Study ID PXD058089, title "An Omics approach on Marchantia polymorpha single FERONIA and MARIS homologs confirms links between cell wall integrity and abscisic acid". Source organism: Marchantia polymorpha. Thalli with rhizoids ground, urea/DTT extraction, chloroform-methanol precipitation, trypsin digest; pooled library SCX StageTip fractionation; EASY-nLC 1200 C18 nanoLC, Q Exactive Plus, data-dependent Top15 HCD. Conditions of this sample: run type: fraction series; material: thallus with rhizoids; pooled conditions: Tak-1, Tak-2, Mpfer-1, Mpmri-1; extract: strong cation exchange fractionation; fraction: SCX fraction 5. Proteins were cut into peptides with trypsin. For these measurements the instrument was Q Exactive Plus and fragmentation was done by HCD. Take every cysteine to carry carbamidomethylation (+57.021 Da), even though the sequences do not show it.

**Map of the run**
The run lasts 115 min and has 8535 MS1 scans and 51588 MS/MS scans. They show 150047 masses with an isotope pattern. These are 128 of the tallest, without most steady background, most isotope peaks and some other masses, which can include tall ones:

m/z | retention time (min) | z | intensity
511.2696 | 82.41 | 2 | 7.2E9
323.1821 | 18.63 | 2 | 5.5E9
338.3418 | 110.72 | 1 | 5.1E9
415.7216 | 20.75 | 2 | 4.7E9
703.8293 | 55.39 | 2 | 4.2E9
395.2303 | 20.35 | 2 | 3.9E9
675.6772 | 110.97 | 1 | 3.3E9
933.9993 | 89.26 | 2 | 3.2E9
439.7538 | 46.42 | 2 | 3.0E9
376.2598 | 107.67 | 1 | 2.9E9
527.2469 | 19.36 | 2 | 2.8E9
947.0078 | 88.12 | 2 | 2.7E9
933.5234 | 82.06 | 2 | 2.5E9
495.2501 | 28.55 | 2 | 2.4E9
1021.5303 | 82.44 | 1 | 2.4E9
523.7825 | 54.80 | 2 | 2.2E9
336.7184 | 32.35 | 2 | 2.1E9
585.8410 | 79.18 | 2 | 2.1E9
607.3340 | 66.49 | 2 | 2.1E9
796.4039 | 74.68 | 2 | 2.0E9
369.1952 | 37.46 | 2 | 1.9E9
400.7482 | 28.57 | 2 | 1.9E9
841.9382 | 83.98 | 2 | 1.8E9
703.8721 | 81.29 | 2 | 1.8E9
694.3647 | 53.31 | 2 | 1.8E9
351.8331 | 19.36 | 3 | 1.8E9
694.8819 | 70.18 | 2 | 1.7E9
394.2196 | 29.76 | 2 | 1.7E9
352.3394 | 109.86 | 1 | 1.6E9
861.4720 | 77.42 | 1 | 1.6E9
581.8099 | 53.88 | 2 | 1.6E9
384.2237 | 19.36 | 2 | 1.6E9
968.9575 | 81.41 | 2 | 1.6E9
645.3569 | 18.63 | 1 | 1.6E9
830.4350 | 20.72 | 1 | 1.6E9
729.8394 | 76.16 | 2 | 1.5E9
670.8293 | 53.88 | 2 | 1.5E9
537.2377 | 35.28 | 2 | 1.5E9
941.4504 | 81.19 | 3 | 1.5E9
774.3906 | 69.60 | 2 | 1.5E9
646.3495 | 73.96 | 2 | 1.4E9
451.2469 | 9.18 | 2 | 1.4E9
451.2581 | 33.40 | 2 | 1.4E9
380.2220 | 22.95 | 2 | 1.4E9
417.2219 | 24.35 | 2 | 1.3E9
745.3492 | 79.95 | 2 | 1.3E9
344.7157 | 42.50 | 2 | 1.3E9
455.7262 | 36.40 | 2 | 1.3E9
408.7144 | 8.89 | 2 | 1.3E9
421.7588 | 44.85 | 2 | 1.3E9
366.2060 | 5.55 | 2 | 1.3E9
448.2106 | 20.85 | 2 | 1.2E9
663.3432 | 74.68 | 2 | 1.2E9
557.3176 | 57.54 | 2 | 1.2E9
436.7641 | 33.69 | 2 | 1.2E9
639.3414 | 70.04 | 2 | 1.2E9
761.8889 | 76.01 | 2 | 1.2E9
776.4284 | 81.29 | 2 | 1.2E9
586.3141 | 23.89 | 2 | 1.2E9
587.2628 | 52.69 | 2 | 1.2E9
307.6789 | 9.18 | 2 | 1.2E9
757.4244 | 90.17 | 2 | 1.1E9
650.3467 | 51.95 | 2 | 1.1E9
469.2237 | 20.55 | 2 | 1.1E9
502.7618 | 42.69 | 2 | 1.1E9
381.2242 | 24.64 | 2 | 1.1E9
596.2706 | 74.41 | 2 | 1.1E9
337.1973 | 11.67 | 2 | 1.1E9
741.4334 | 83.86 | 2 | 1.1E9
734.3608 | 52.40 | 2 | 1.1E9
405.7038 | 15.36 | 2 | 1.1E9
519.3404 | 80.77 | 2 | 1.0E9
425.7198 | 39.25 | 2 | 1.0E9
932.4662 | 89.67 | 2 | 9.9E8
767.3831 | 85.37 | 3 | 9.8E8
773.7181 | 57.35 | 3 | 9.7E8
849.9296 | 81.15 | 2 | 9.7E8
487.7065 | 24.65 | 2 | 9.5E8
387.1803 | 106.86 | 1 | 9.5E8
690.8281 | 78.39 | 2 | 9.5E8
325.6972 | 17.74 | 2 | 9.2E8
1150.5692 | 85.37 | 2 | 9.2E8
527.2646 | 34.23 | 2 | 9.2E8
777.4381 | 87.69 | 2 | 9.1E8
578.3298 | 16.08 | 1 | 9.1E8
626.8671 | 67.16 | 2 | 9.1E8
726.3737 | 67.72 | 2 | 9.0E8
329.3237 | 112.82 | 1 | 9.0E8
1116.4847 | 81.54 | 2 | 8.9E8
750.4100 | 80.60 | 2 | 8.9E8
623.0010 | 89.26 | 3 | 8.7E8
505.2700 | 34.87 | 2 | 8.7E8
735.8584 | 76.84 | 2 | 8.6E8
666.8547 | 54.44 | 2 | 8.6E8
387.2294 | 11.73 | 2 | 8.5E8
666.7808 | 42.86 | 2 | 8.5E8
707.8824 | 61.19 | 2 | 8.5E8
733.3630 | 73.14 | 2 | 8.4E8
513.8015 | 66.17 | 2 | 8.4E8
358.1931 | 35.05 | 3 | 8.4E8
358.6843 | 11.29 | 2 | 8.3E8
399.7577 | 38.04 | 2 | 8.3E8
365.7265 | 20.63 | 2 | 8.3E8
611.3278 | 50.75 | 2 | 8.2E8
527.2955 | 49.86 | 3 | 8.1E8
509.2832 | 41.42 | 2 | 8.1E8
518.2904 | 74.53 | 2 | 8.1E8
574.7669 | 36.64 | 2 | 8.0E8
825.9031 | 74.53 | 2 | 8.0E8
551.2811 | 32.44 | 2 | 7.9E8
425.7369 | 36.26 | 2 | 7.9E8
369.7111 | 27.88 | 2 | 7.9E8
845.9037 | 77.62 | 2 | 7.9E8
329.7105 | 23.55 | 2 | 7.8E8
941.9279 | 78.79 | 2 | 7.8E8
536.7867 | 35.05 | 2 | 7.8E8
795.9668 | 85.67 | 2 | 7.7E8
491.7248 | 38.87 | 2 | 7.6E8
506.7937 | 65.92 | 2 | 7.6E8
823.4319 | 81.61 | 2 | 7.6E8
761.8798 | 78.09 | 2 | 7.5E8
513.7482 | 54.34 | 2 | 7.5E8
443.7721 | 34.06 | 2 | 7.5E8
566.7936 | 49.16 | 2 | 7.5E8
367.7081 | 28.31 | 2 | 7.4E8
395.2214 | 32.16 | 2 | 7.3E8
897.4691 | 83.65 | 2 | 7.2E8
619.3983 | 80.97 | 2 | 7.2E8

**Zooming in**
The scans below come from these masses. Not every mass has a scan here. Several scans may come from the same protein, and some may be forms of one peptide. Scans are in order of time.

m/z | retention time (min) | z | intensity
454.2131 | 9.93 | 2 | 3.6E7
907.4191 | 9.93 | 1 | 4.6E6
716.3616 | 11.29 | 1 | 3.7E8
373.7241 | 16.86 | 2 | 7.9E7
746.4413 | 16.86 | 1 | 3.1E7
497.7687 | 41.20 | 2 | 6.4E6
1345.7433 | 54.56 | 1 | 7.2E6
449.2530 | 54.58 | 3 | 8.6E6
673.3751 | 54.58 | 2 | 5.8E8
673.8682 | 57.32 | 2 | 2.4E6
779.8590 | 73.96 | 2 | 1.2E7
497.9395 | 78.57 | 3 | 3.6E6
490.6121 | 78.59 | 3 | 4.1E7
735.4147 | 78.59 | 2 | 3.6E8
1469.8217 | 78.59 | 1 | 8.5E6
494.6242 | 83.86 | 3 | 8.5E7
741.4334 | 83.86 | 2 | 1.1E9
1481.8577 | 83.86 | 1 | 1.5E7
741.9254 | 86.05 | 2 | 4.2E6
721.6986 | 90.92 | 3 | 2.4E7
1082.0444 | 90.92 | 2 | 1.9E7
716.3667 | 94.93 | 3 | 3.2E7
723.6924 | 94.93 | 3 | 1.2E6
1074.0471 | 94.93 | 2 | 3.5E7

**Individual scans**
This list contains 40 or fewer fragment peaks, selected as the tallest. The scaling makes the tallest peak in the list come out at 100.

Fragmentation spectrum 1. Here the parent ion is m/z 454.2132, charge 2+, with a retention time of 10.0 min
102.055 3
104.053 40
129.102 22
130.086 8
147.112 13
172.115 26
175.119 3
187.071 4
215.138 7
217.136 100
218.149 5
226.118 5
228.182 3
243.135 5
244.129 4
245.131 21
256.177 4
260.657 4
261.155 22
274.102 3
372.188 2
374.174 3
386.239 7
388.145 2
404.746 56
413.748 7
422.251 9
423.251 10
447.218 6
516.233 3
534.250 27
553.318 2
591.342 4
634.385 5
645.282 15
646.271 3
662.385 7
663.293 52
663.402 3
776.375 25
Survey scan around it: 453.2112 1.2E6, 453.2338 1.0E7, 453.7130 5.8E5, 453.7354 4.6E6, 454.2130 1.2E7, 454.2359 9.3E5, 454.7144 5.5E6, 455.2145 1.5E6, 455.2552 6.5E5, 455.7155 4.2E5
Peptide: MLESGENK
Match confidence: 99%
Lower-ranked matches: none found
From: Aspartate aminotransferase (Mp_1g17920, A0AAF6ARD4)
Peaks accounted for: 102.06 (E immonium); 104.05 (M immonium); 129.10 (y1-H2O); 130.09 (y1-NH3); 147.11 (y1); 187.07 (internal GE); 215.14 (internal LE-CO); 217.14 (a2); 243.14 (internal LE); 244.13 (y2-NH3); 245.13 (b2); 261.16 (y2); 274.10 (internal ESG); 372.19 (y3-H2O); 374.17 (b3); 388.15 (internal SGEN); 447.22 (y4); 534.25 (y5); 645.28 (y6-H2O); 646.27 (y6-NH3); 663.29 (y6); 776.38 (y7)

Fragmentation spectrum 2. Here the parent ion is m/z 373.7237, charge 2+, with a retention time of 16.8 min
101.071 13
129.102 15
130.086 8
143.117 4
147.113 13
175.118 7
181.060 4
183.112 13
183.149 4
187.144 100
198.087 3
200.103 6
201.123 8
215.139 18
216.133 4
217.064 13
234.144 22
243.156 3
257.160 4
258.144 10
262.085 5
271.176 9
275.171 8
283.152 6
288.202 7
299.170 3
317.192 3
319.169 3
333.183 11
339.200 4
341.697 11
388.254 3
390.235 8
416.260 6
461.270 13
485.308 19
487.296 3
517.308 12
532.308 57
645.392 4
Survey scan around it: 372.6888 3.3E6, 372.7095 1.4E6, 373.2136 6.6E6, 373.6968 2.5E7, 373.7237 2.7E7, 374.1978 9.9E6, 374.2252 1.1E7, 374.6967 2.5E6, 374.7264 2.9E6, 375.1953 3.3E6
Peptide: TLAAGVSK
Match confidence: 99%
Lower-ranked matches: none found
From: Aspartate aminotransferase (Mp_1g17920, A0AAF6ARD4)
Peaks accounted for: 129.10 (y1-H2O); 130.09 (y1-NH3); 147.11 (y1); 187.14 (a2); 200.10 (internal AAG); 215.14 (b2); 216.13 (y2-H2O); 234.14 (y2); 258.14 (y6-NH3^2); 299.17 (internal AAGV); 339.20 (b4-H2O); 390.24 (y4); 461.27 (y5); 532.31 (y6); 645.39 (y7)

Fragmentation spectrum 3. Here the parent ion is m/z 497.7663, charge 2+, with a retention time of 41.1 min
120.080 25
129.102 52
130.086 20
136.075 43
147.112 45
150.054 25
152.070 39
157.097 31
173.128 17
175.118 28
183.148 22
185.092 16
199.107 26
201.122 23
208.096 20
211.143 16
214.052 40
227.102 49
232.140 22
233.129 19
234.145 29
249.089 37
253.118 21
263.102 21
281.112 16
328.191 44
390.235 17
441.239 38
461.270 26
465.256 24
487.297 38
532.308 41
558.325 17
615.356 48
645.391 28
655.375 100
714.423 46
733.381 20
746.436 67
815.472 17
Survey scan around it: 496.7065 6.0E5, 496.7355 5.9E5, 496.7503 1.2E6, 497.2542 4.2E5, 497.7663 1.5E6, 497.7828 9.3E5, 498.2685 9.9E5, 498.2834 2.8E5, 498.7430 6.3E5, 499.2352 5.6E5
Against scan 2, the neutral mass is about 248.09 Da heavier. Shared peaks include that scan's y1, y2, y4, y5, y6 and y7.
Peptide: TM(ox)TLAAGVSK
Match confidence: 99%
Lower-ranked matches: none found
From: Aspartate aminotransferase (Mp_1g17920, A0AAF6ARD4)
Peaks accounted for: 129.10 (y1-H2O); 130.09 (y1-NH3); 147.11 (y1); 185.09 (b2-CH4SO); 234.15 (y2); 249.09 (b2); 390.24 (y4); 461.27 (y5); 532.31 (y6); 645.39 (y7); 746.44 (y8)

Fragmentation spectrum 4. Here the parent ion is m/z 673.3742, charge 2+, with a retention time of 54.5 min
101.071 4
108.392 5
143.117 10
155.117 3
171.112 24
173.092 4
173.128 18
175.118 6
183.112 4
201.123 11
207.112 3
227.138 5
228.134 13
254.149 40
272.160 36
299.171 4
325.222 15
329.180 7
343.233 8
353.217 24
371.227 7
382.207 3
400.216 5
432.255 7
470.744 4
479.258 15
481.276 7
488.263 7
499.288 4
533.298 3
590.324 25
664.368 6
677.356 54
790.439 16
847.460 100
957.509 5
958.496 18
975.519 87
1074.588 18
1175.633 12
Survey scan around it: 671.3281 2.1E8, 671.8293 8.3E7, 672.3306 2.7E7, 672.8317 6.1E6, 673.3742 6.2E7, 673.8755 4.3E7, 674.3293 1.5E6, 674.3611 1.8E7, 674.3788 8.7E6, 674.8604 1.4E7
Peptide: VATVQGLSGTGSLR
Match confidence: 99%
Lower-ranked matches: none found
From: Aspartate aminotransferase (Mp_1g17920, A0AAF6ARD4)
Peaks accounted for: 101.07 (Q immonium); 143.12 (a2); 171.11 (b2); 173.09 (internal AT); 173.13 (internal TV-CO); 175.12 (y1); 183.11 (internal TV-H2O); 201.12 (internal TV); 228.13 (internal VQ); 254.15 (b3-H2O); 272.16 (b3); 299.17 (internal QGL); 329.18 (internal TVQ); 343.23 (a4); 353.22 (b4-H2O); 371.23 (b4); 400.22 (internal ATVQ); 432.26 (y4); 479.26 (y10-H2O^2); 481.28 (b5-H2O); 488.26 (y10^2); 499.29 (b5); 533.30 (y5); 590.32 (y6); 664.37 (precursor-H2O^2); 677.36 (y7); 790.44 (y8); 847.46 (y9); 957.51 (y10-H2O); 958.50 (y10-NH3); 975.52 (y10); 1074.59 (y11); 1175.63 (y12)

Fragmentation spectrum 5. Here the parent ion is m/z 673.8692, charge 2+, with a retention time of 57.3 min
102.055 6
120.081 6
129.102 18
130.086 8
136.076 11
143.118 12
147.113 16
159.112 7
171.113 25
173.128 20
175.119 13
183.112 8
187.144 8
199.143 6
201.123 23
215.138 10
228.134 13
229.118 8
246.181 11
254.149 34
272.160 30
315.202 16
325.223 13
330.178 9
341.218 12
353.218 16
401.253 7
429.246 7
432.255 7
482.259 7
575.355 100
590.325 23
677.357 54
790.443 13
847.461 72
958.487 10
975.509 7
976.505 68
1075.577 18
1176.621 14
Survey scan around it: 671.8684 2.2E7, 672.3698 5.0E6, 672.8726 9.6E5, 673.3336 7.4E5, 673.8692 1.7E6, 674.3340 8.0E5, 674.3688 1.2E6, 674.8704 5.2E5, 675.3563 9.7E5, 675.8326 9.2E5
Relative to scan 4, this peptide measures about 0.99 Da heavier. Shared peaks include that scan's b2, b3, y1, y4, y6, y7, y8 and y9. Moved by the same mass: scan 4's y10 to 976.51, y11 to 1075.58, y12 to 1176.62.
Peptide: VATVQ(deam)GLSGTGSLR
Match confidence: 99%
Lower-ranked matches: none found
From: Aspartate aminotransferase (Mp_1g17920, A0AAF6ARD4)
Peaks accounted for: 143.12 (a2); 171.11 (b2); 173.13 (internal TV-CO); 175.12 (y1); 183.11 (internal TV-H2O); 201.12 (internal TV); 229.12 (internal VQ(deam)); 254.15 (b3-H2O); 272.16 (b3); 330.18 (y7-H2O^2); 353.22 (b4-H2O); 432.26 (y4); 482.26 (b5-H2O); 590.33 (y6); 677.36 (y7); 790.44 (y8); 847.46 (y9); 958.49 (y10-H2O); 976.51 (y10); 1075.58 (y11); 1176.62 (y12)

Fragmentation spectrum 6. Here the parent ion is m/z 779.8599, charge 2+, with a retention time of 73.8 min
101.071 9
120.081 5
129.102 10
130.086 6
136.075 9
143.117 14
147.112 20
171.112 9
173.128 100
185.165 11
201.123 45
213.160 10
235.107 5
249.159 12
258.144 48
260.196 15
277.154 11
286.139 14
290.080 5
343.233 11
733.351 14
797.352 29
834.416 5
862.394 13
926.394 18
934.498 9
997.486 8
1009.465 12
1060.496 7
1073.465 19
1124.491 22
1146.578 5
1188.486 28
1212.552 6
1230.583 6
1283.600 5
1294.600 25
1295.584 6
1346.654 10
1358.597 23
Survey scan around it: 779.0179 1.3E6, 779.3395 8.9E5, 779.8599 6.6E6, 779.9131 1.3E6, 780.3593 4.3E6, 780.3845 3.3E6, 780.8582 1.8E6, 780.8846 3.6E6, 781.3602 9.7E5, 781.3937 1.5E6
Peptide: TVGLDFEGM(ox)M(ox)ADIK
Match confidence: 99%
Lower-ranked matches: none found
From: Aspartate aminotransferase (Mp_1g17920, A0AAF6ARD4)
Peaks accounted for: 120.08 (F immonium); 129.10 (y1-H2O); 130.09 (y1-NH3); 143.12 (internal GL-CO); 147.11 (y1); 171.11 (internal GL); 173.13 (a2); 201.12 (b2); 258.14 (b3); 260.20 (y2); 286.14 (internal GLD); 733.35 (y7-CH4SO); 797.35 (y7); 862.39 (y8-CH4SO); 926.39 (y8); 1009.47 (y9-CH4SO); 1073.47 (y9); 1124.49 (y10-CH4SO); 1188.49 (y10); 1294.60 (y12-CH4SO); 1358.60 (y12)

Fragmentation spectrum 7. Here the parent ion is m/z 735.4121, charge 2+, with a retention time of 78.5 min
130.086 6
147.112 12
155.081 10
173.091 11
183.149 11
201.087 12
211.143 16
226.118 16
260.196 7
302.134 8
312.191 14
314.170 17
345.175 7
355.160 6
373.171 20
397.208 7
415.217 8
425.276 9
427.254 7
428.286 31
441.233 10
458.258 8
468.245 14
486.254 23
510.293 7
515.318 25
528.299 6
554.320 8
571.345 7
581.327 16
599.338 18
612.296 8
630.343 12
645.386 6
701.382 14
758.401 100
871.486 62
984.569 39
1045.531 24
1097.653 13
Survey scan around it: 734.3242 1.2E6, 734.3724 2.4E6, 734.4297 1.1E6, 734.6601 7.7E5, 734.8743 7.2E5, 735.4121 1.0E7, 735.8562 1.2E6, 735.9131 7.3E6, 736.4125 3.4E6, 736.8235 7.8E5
Peptide: ATAELLLGADSPAIK
Match confidence: 99%
Lower-ranked matches: none found
From: Aspartate aminotransferase (Mp_1g17920, A0AAF6ARD4)
Peaks accounted for: 130.09 (y1-NH3); 147.11 (y1); 155.08 (b2-H2O); 173.09 (b2); 201.09 (internal AE); 226.12 (b3-H2O); 260.20 (y2); 302.13 (internal TAE); 314.17 (internal AEL); 345.18 (a4); 355.16 (b4-H2O); 373.17 (b4); 415.22 (internal TAEL); 427.25 (internal AELL); 428.29 (y4); 458.26 (a5); 468.25 (b5-H2O); 486.25 (b5); 515.32 (y5); 571.35 (a6); 581.33 (b6-H2O); 599.34 (b6); 630.34 (y6); 701.38 (y7); 758.40 (y8); 871.49 (y9); 984.57 (y10); 1097.65 (y11)

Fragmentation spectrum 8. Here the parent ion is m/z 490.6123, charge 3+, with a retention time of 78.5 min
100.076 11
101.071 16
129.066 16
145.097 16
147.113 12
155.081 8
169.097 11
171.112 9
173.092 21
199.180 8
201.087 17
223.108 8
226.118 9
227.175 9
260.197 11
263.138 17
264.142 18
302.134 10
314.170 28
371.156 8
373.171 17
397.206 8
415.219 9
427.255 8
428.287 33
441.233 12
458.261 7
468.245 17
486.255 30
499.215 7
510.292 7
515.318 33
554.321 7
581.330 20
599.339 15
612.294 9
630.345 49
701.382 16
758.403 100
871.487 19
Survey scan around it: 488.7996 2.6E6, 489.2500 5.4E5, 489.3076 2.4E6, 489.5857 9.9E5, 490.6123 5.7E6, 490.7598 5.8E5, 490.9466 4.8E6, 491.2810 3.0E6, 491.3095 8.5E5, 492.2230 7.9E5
The same neutral mass as scan 7, in a different charge state and at about the same time. The peaks in common include scan 7's y1, y2, y4, y5, y6, y7, y8 and y9.
Peptide: ATAELLLGADSPAIK
Match confidence: 99%
Lower-ranked matches: none found
From: Aspartate aminotransferase (Mp_1g17920, A0AAF6ARD4)
Peaks accounted for: 101.07 (internal GA-CO); 129.07 (internal GA); 145.10 (a2); 147.11 (y1); 155.08 (b2-H2O); 169.10 (internal PA); 171.11 (internal LG); 173.09 (b2); 199.18 (internal LL-CO); 201.09 (internal AE); 226.12 (b3-H2O); 227.18 (internal LL); 260.20 (y2); 302.13 (internal TAE); 314.17 (internal AEL); 371.16 (internal ADSP); 373.17 (b4); 415.22 (internal TAEL); 427.26 (internal AELL); 428.29 (y4); 458.26 (a5); 468.25 (b5-H2O); 486.26 (b5); 515.32 (y5); 581.33 (b6-H2O); 599.34 (b6); 630.35 (y6); 701.38 (y7); 758.40 (y8); 871.49 (y9)

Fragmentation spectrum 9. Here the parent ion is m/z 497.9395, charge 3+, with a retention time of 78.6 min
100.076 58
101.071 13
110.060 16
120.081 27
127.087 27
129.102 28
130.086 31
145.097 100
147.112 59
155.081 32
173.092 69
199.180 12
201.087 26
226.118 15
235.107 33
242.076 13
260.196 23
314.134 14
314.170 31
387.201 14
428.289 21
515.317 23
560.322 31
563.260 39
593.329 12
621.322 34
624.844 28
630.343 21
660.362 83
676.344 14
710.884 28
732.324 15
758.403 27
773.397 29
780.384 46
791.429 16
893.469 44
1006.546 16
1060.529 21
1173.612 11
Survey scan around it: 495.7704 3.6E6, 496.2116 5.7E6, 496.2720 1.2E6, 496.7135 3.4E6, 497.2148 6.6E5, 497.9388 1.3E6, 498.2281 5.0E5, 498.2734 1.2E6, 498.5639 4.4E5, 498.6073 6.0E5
Peptide: no reliable match

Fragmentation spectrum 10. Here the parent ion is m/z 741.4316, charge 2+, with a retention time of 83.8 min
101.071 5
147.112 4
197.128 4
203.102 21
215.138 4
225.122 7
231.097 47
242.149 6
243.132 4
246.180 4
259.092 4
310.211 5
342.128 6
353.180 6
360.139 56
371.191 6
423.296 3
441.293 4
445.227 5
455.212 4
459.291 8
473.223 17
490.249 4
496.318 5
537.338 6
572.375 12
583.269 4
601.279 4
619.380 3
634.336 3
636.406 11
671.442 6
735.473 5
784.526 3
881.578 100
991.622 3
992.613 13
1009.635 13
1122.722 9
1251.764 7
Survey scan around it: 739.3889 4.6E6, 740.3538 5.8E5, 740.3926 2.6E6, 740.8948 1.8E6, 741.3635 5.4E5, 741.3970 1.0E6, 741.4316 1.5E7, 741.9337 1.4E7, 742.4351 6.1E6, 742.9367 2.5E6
Peptide: TEELQPLVLNVVK
Match confidence: 99%
Lower-ranked matches: none found
From: Aspartate aminotransferase (Mp_1g17920, A0AAF6ARD4)
Peaks accounted for: 101.07 (Q immonium); 147.11 (y1); 203.10 (a2); 215.14 (internal EL-CO); 225.12 (internal EL-H2O); 231.10 (b2); 242.15 (internal LQ); 243.13 (internal EL); 246.18 (y2); 259.09 (internal EE); 310.21 (internal PLV); 342.13 (b3-H2O); 353.18 (internal ELQ-H2O); 360.14 (b3); 371.19 (internal ELQ); 423.30 (internal PLVL); 441.29 (y8^2); 445.23 (a4); 455.21 (b4-H2O); 459.29 (y4); 473.22 (b4); 537.34 (internal PLVLN); 572.38 (y5); 583.27 (b5-H2O); 601.28 (b5); 636.41 (internal PLVLNV); 671.44 (y6); 784.53 (y7); 881.58 (y8); 992.61 (y9-NH3); 1009.64 (y9); 1122.72 (y10); 1251.76 (y11)

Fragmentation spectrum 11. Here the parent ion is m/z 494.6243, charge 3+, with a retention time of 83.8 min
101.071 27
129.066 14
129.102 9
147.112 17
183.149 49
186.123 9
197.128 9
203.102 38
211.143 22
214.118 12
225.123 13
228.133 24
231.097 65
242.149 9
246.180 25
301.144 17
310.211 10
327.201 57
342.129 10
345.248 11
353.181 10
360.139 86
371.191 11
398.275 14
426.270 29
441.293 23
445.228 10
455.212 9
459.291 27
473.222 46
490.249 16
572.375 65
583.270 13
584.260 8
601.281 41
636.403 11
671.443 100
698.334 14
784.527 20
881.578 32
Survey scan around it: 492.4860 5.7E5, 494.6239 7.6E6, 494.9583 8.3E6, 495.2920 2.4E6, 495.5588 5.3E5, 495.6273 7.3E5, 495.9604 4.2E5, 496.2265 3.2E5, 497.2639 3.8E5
Same neutral mass as scan 10, in a different charge state and at about the same time. Recurring here: that scan's y1, y2, y4, y5, y6, y7, y8 and y8^2.
Peptide: TEELQPLVLNVVK
Match confidence: 99%
Lower-ranked matches: none found
From: Aspartate aminotransferase (Mp_1g17920, A0AAF6ARD4)
Peaks accounted for: 101.07 (Q immonium); 129.10 (y1-H2O); 147.11 (y1); 183.15 (internal PL-CO); 186.12 (internal NV-CO); 203.10 (a2); 211.14 (internal PL); 214.12 (internal NV); 228.13 (internal LN); 231.10 (b2); 242.15 (internal LQ); 246.18 (y2); 310.21 (internal PLV); 327.20 (internal VLN); 342.13 (b3-H2O); 345.25 (y3); 353.18 (internal ELQ-H2O); 360.14 (b3); 371.19 (internal ELQ); 426.27 (internal VLNV); 441.29 (y8^2); 445.23 (a4); 455.21 (b4-H2O); 459.29 (y4); 473.22 (b4); 572.38 (y5); 583.27 (b5-H2O); 584.26 (b5-NH3); 601.28 (b5); 636.40 (internal PLVLNV); 671.44 (y6); 698.33 (b6); 784.53 (y7); 881.58 (y8)

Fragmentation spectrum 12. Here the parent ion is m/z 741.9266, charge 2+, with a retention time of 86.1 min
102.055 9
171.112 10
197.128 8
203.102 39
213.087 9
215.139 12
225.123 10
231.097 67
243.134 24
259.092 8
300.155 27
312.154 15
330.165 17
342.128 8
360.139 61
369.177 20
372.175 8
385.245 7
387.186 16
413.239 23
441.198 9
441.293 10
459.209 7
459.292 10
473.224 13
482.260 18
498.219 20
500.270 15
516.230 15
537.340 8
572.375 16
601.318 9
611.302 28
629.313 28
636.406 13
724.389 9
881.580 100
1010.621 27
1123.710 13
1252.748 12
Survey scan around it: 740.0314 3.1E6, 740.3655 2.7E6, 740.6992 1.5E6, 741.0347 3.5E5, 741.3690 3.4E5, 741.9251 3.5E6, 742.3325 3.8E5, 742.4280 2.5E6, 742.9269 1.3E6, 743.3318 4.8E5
Relative to scan 11, this peptide measures about 0.99 Da heavier. Recurring here: that scan's b2, b3, b4, y4, y5, y8 and y8^2.
Peptide: TEELQ(deam)PLVLNVVK
Match confidence: 99%
Lower-ranked matches: none found
From: Aspartate aminotransferase (Mp_1g17920, A0AAF6ARD4)
Peaks accounted for: 102.06 (E immonium); 203.10 (a2); 213.09 (b2-H2O); 215.14 (internal EL-CO); 225.12 (internal EL-H2O); 231.10 (b2); 243.13 (internal EL); 259.09 (internal EE); 342.13 (b3-H2O); 360.14 (b3); 372.18 (internal EEL); 441.29 (y8^2); 459.29 (y4); 473.22 (b4); 537.34 (internal PLVLN); 572.38 (y5); 636.41 (internal PLVLNV); 881.58 (y8); 1010.62 (y9); 1123.71 (y10); 1252.75 (y11)

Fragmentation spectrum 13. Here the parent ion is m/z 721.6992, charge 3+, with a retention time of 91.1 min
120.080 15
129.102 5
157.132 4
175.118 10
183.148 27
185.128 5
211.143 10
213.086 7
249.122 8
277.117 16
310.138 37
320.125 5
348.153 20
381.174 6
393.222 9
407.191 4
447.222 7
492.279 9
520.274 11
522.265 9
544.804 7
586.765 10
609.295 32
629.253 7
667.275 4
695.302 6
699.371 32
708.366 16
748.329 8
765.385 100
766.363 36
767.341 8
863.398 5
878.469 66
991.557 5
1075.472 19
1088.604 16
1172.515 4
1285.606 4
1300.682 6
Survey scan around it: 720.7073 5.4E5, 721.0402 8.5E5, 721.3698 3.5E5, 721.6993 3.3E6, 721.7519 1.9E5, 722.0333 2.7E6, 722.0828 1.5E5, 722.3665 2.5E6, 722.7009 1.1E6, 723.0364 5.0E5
Peptide: FEAVTM(ox)APPDPILGVSEAFR
Match confidence: 99%
Lower-ranked matches: none found
From: Aspartate aminotransferase (Mp_1g17920, A0AAF6ARD4)
Peaks accounted for: 120.08 (F immonium); 175.12 (y1); 183.15 (internal PI-CO); 211.14 (internal PI); 213.09 (internal PD); 249.12 (a2); 277.12 (b2); 310.14 (internal PPD); 320.13 (internal TM(ox)A); 348.15 (b3); 381.17 (internal APPD); 393.22 (y3); 407.19 (internal PPDP); 447.22 (b4); 520.27 (internal PPDPI); 522.27 (y4); 544.80 (y10^2); 609.30 (y5); 695.30 (b6); 699.37 (y13^2); 708.37 (y6); 748.33 (b7-H2O); 765.39 (y7); 863.40 (b8); 878.47 (y8); 991.56 (y9); 1075.47 (b10); 1088.60 (y10); 1172.52 (b11); 1285.61 (b12); 1300.68 (y12)

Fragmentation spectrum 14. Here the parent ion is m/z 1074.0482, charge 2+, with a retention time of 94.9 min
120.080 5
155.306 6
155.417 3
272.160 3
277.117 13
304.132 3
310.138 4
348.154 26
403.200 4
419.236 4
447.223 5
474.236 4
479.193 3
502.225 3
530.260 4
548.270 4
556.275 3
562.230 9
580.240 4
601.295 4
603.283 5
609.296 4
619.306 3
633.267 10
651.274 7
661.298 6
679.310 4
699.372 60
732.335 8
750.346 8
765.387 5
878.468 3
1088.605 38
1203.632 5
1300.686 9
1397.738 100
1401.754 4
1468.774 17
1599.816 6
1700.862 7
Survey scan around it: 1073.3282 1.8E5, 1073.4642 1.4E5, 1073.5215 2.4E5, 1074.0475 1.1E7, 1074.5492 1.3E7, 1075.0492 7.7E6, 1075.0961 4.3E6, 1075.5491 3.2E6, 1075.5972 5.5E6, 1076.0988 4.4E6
Relative to scan 13, this peptide measures about 15.99 Da lighter. Recurring here: scan 13's b3, b4, y5, y7, y8, y10, y12 and y13^2. Shifted by that mass: scan 13's b6 to 679.31.
Peptide: FEAVTMAPPDPILGVSEAFR
Match confidence: 99%
Lower-ranked matches: none found
From: Aspartate aminotransferase (Mp_1g17920, A0AAF6ARD4)
Peaks accounted for: 120.08 (F immonium); 272.16 (internal AVT); 277.12 (b2); 304.13 (internal TMA); 310.14 (internal PPD); 348.15 (b3); 403.20 (internal AVTM); 447.22 (b4); 530.26 (b5-H2O); 548.27 (b5); 609.30 (y5); 661.30 (b6-H2O); 679.31 (b6); 699.37 (y13^2); 732.34 (b7-H2O); 750.35 (b7); 765.39 (y7); 878.47 (y8); 1088.61 (y10); 1203.63 (y11); 1300.69 (y12); 1397.74 (y13); 1468.77 (y14); 1599.82 (y15); 1700.86 (y16)

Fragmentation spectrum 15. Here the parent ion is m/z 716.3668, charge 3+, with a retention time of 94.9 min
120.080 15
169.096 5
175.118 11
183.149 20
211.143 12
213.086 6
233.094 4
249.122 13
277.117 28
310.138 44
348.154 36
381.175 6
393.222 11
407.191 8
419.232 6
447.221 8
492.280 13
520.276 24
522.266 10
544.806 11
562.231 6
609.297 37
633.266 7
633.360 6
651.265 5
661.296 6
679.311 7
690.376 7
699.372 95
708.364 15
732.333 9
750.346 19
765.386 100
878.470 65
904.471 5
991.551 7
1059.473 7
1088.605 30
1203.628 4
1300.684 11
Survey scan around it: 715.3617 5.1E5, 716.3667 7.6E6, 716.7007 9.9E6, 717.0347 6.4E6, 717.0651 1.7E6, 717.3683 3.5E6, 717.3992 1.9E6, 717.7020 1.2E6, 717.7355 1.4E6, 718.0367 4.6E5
Same neutral mass as scan 14, in a different charge state and at about the same time. Shared peaks include that scan's b7, y5, y7, y8, y10, y11, y12 and y13^2.
Peptide: FEAVTMAPPDPILGVSEAFR
Match confidence: 99%
Lower-ranked matches: none found
From: Aspartate aminotransferase (Mp_1g17920, A0AAF6ARD4)
Peaks accounted for: 120.08 (F immonium); 169.10 (internal AP); 175.12 (y1); 183.15 (internal PI-CO); 211.14 (internal PI); 213.09 (internal PD); 233.09 (internal TM); 249.12 (a2); 277.12 (b2); 310.14 (internal PPD); 348.15 (b3); 381.18 (internal APPD); 393.22 (y3); 407.19 (internal PPDP); 447.22 (b4); 520.28 (internal PPDPI); 522.27 (y4); 544.81 (y10^2); 609.30 (y5); 633.36 (internal PPDPIL); 661.30 (b6-H2O); 679.31 (b6); 699.37 (y13^2); 708.36 (y6); 732.33 (b7-H2O); 750.35 (b7); 765.39 (y7); 878.47 (y8); 991.55 (y9); 1059.47 (b10); 1088.61 (y10); 1203.63 (y11); 1300.68 (y12)

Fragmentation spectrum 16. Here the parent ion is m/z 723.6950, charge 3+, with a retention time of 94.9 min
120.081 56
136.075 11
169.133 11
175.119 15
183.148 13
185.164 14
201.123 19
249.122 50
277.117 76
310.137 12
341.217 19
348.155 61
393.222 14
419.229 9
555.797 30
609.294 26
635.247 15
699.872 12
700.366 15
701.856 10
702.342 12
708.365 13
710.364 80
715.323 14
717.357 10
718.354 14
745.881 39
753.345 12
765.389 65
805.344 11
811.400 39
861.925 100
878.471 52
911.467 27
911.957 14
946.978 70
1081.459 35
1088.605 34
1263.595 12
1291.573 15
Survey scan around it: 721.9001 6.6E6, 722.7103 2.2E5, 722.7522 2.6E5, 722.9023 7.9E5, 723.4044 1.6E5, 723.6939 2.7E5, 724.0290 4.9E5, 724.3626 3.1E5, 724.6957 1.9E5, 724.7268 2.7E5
Compared with scan 14, this peptide measures about 21.98 Da heavier. Shared peaks include scan 14's b2, b3, y5, y7, y8 and y10. Shifted by that mass, divided by the ion's charge: scan 14's y13^2 to 710.36.
Peptide: FEAVTMAPPDPILGVSEAFR + a sodium ion in place of a proton (+21.982 Da) (site open)
Match confidence: 90%
Lower-ranked matches: none found
From: Aspartate aminotransferase (Mp_1g17920, A0AAF6ARD4)
Peaks accounted for: 120.08 (F immonium); 175.12 (y1); 201.12 (internal VT); 249.12 (a2); 277.12 (b2); 348.16 (b3); 393.22 (y3); 609.29 (y5); 701.86 (y13-NH3^2); 708.37 (y6); 710.36 (y13^2); 745.88 (y14^2); 765.39 (y7); 811.40 (y15^2); 861.93 (y16^2); 878.47 (y8); 911.47 (y17^2); 946.98 (y18^2); 1081.46 (b10); 1088.61 (y10)

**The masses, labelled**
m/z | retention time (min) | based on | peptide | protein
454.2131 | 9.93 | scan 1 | MLESGENK | Aspartate aminotransferase (A0AAF6ARD4)
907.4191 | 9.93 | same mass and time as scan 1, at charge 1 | MLESGENK | Aspartate aminotransferase (A0AAF6ARD4)
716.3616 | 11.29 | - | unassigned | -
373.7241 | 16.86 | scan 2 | TLAAGVSK | Aspartate aminotransferase (A0AAF6ARD4)
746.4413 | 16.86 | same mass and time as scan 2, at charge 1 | TLAAGVSK | Aspartate aminotransferase (A0AAF6ARD4)
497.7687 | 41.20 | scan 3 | TM(ox)TLAAGVSK | Aspartate aminotransferase (A0AAF6ARD4)
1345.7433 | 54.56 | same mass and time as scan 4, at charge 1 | VATVQGLSGTGSLR | Aspartate aminotransferase (A0AAF6ARD4)
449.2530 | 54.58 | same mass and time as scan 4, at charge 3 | VATVQGLSGTGSLR | Aspartate aminotransferase (A0AAF6ARD4)
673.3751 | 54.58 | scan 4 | VATVQGLSGTGSLR | Aspartate aminotransferase (A0AAF6ARD4)
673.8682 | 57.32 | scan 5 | VATVQ(deam)GLSGTGSLR | Aspartate aminotransferase (A0AAF6ARD4)
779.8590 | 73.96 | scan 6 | TVGLDFEGM(ox)M(ox)ADIK | Aspartate aminotransferase (A0AAF6ARD4)
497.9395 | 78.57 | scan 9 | unassigned | -
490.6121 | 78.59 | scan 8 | ATAELLLGADSPAIK | Aspartate aminotransferase (A0AAF6ARD4)
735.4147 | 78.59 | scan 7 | ATAELLLGADSPAIK | Aspartate aminotransferase (A0AAF6ARD4)
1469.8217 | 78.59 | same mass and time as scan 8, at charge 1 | ATAELLLGADSPAIK | Aspartate aminotransferase (A0AAF6ARD4)
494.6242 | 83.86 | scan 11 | TEELQPLVLNVVK | Aspartate aminotransferase (A0AAF6ARD4)
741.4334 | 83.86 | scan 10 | TEELQPLVLNVVK | Aspartate aminotransferase (A0AAF6ARD4)
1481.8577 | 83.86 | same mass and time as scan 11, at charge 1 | TEELQPLVLNVVK | Aspartate aminotransferase (A0AAF6ARD4)
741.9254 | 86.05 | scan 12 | TEELQ(deam)PLVLNVVK | Aspartate aminotransferase (A0AAF6ARD4)
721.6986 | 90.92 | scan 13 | FEAVTM(ox)APPDPILGVSEAFR | Aspartate aminotransferase (A0AAF6ARD4)
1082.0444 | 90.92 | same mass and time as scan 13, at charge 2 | FEAVTM(ox)APPDPILGVSEAFR | Aspartate aminotransferase (A0AAF6ARD4)
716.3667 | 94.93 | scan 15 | FEAVTMAPPDPILGVSEAFR | Aspartate aminotransferase (A0AAF6ARD4)
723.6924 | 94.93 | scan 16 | FEAVTMAPPDPILGVSEAFR plus a sodium ion in place of a proton (+21.982 Da), site not determined | Aspartate aminotransferase (A0AAF6ARD4)
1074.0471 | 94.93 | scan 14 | FEAVTMAPPDPILGVSEAFR | Aspartate aminotransferase (A0AAF6ARD4)

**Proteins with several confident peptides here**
- Scans 1, 2, 3, 4, 5, 6, 7, 8, 10, 11, 12, 13, 14, 15 and 16: 8 peptides of Aspartate aminotransferase (Mp_1g17920, A0AAF6ARD4). These scans cover residues 93-122, 139-151, 157-164, 178-192, 196-209 and 255-268 of its 503 residues.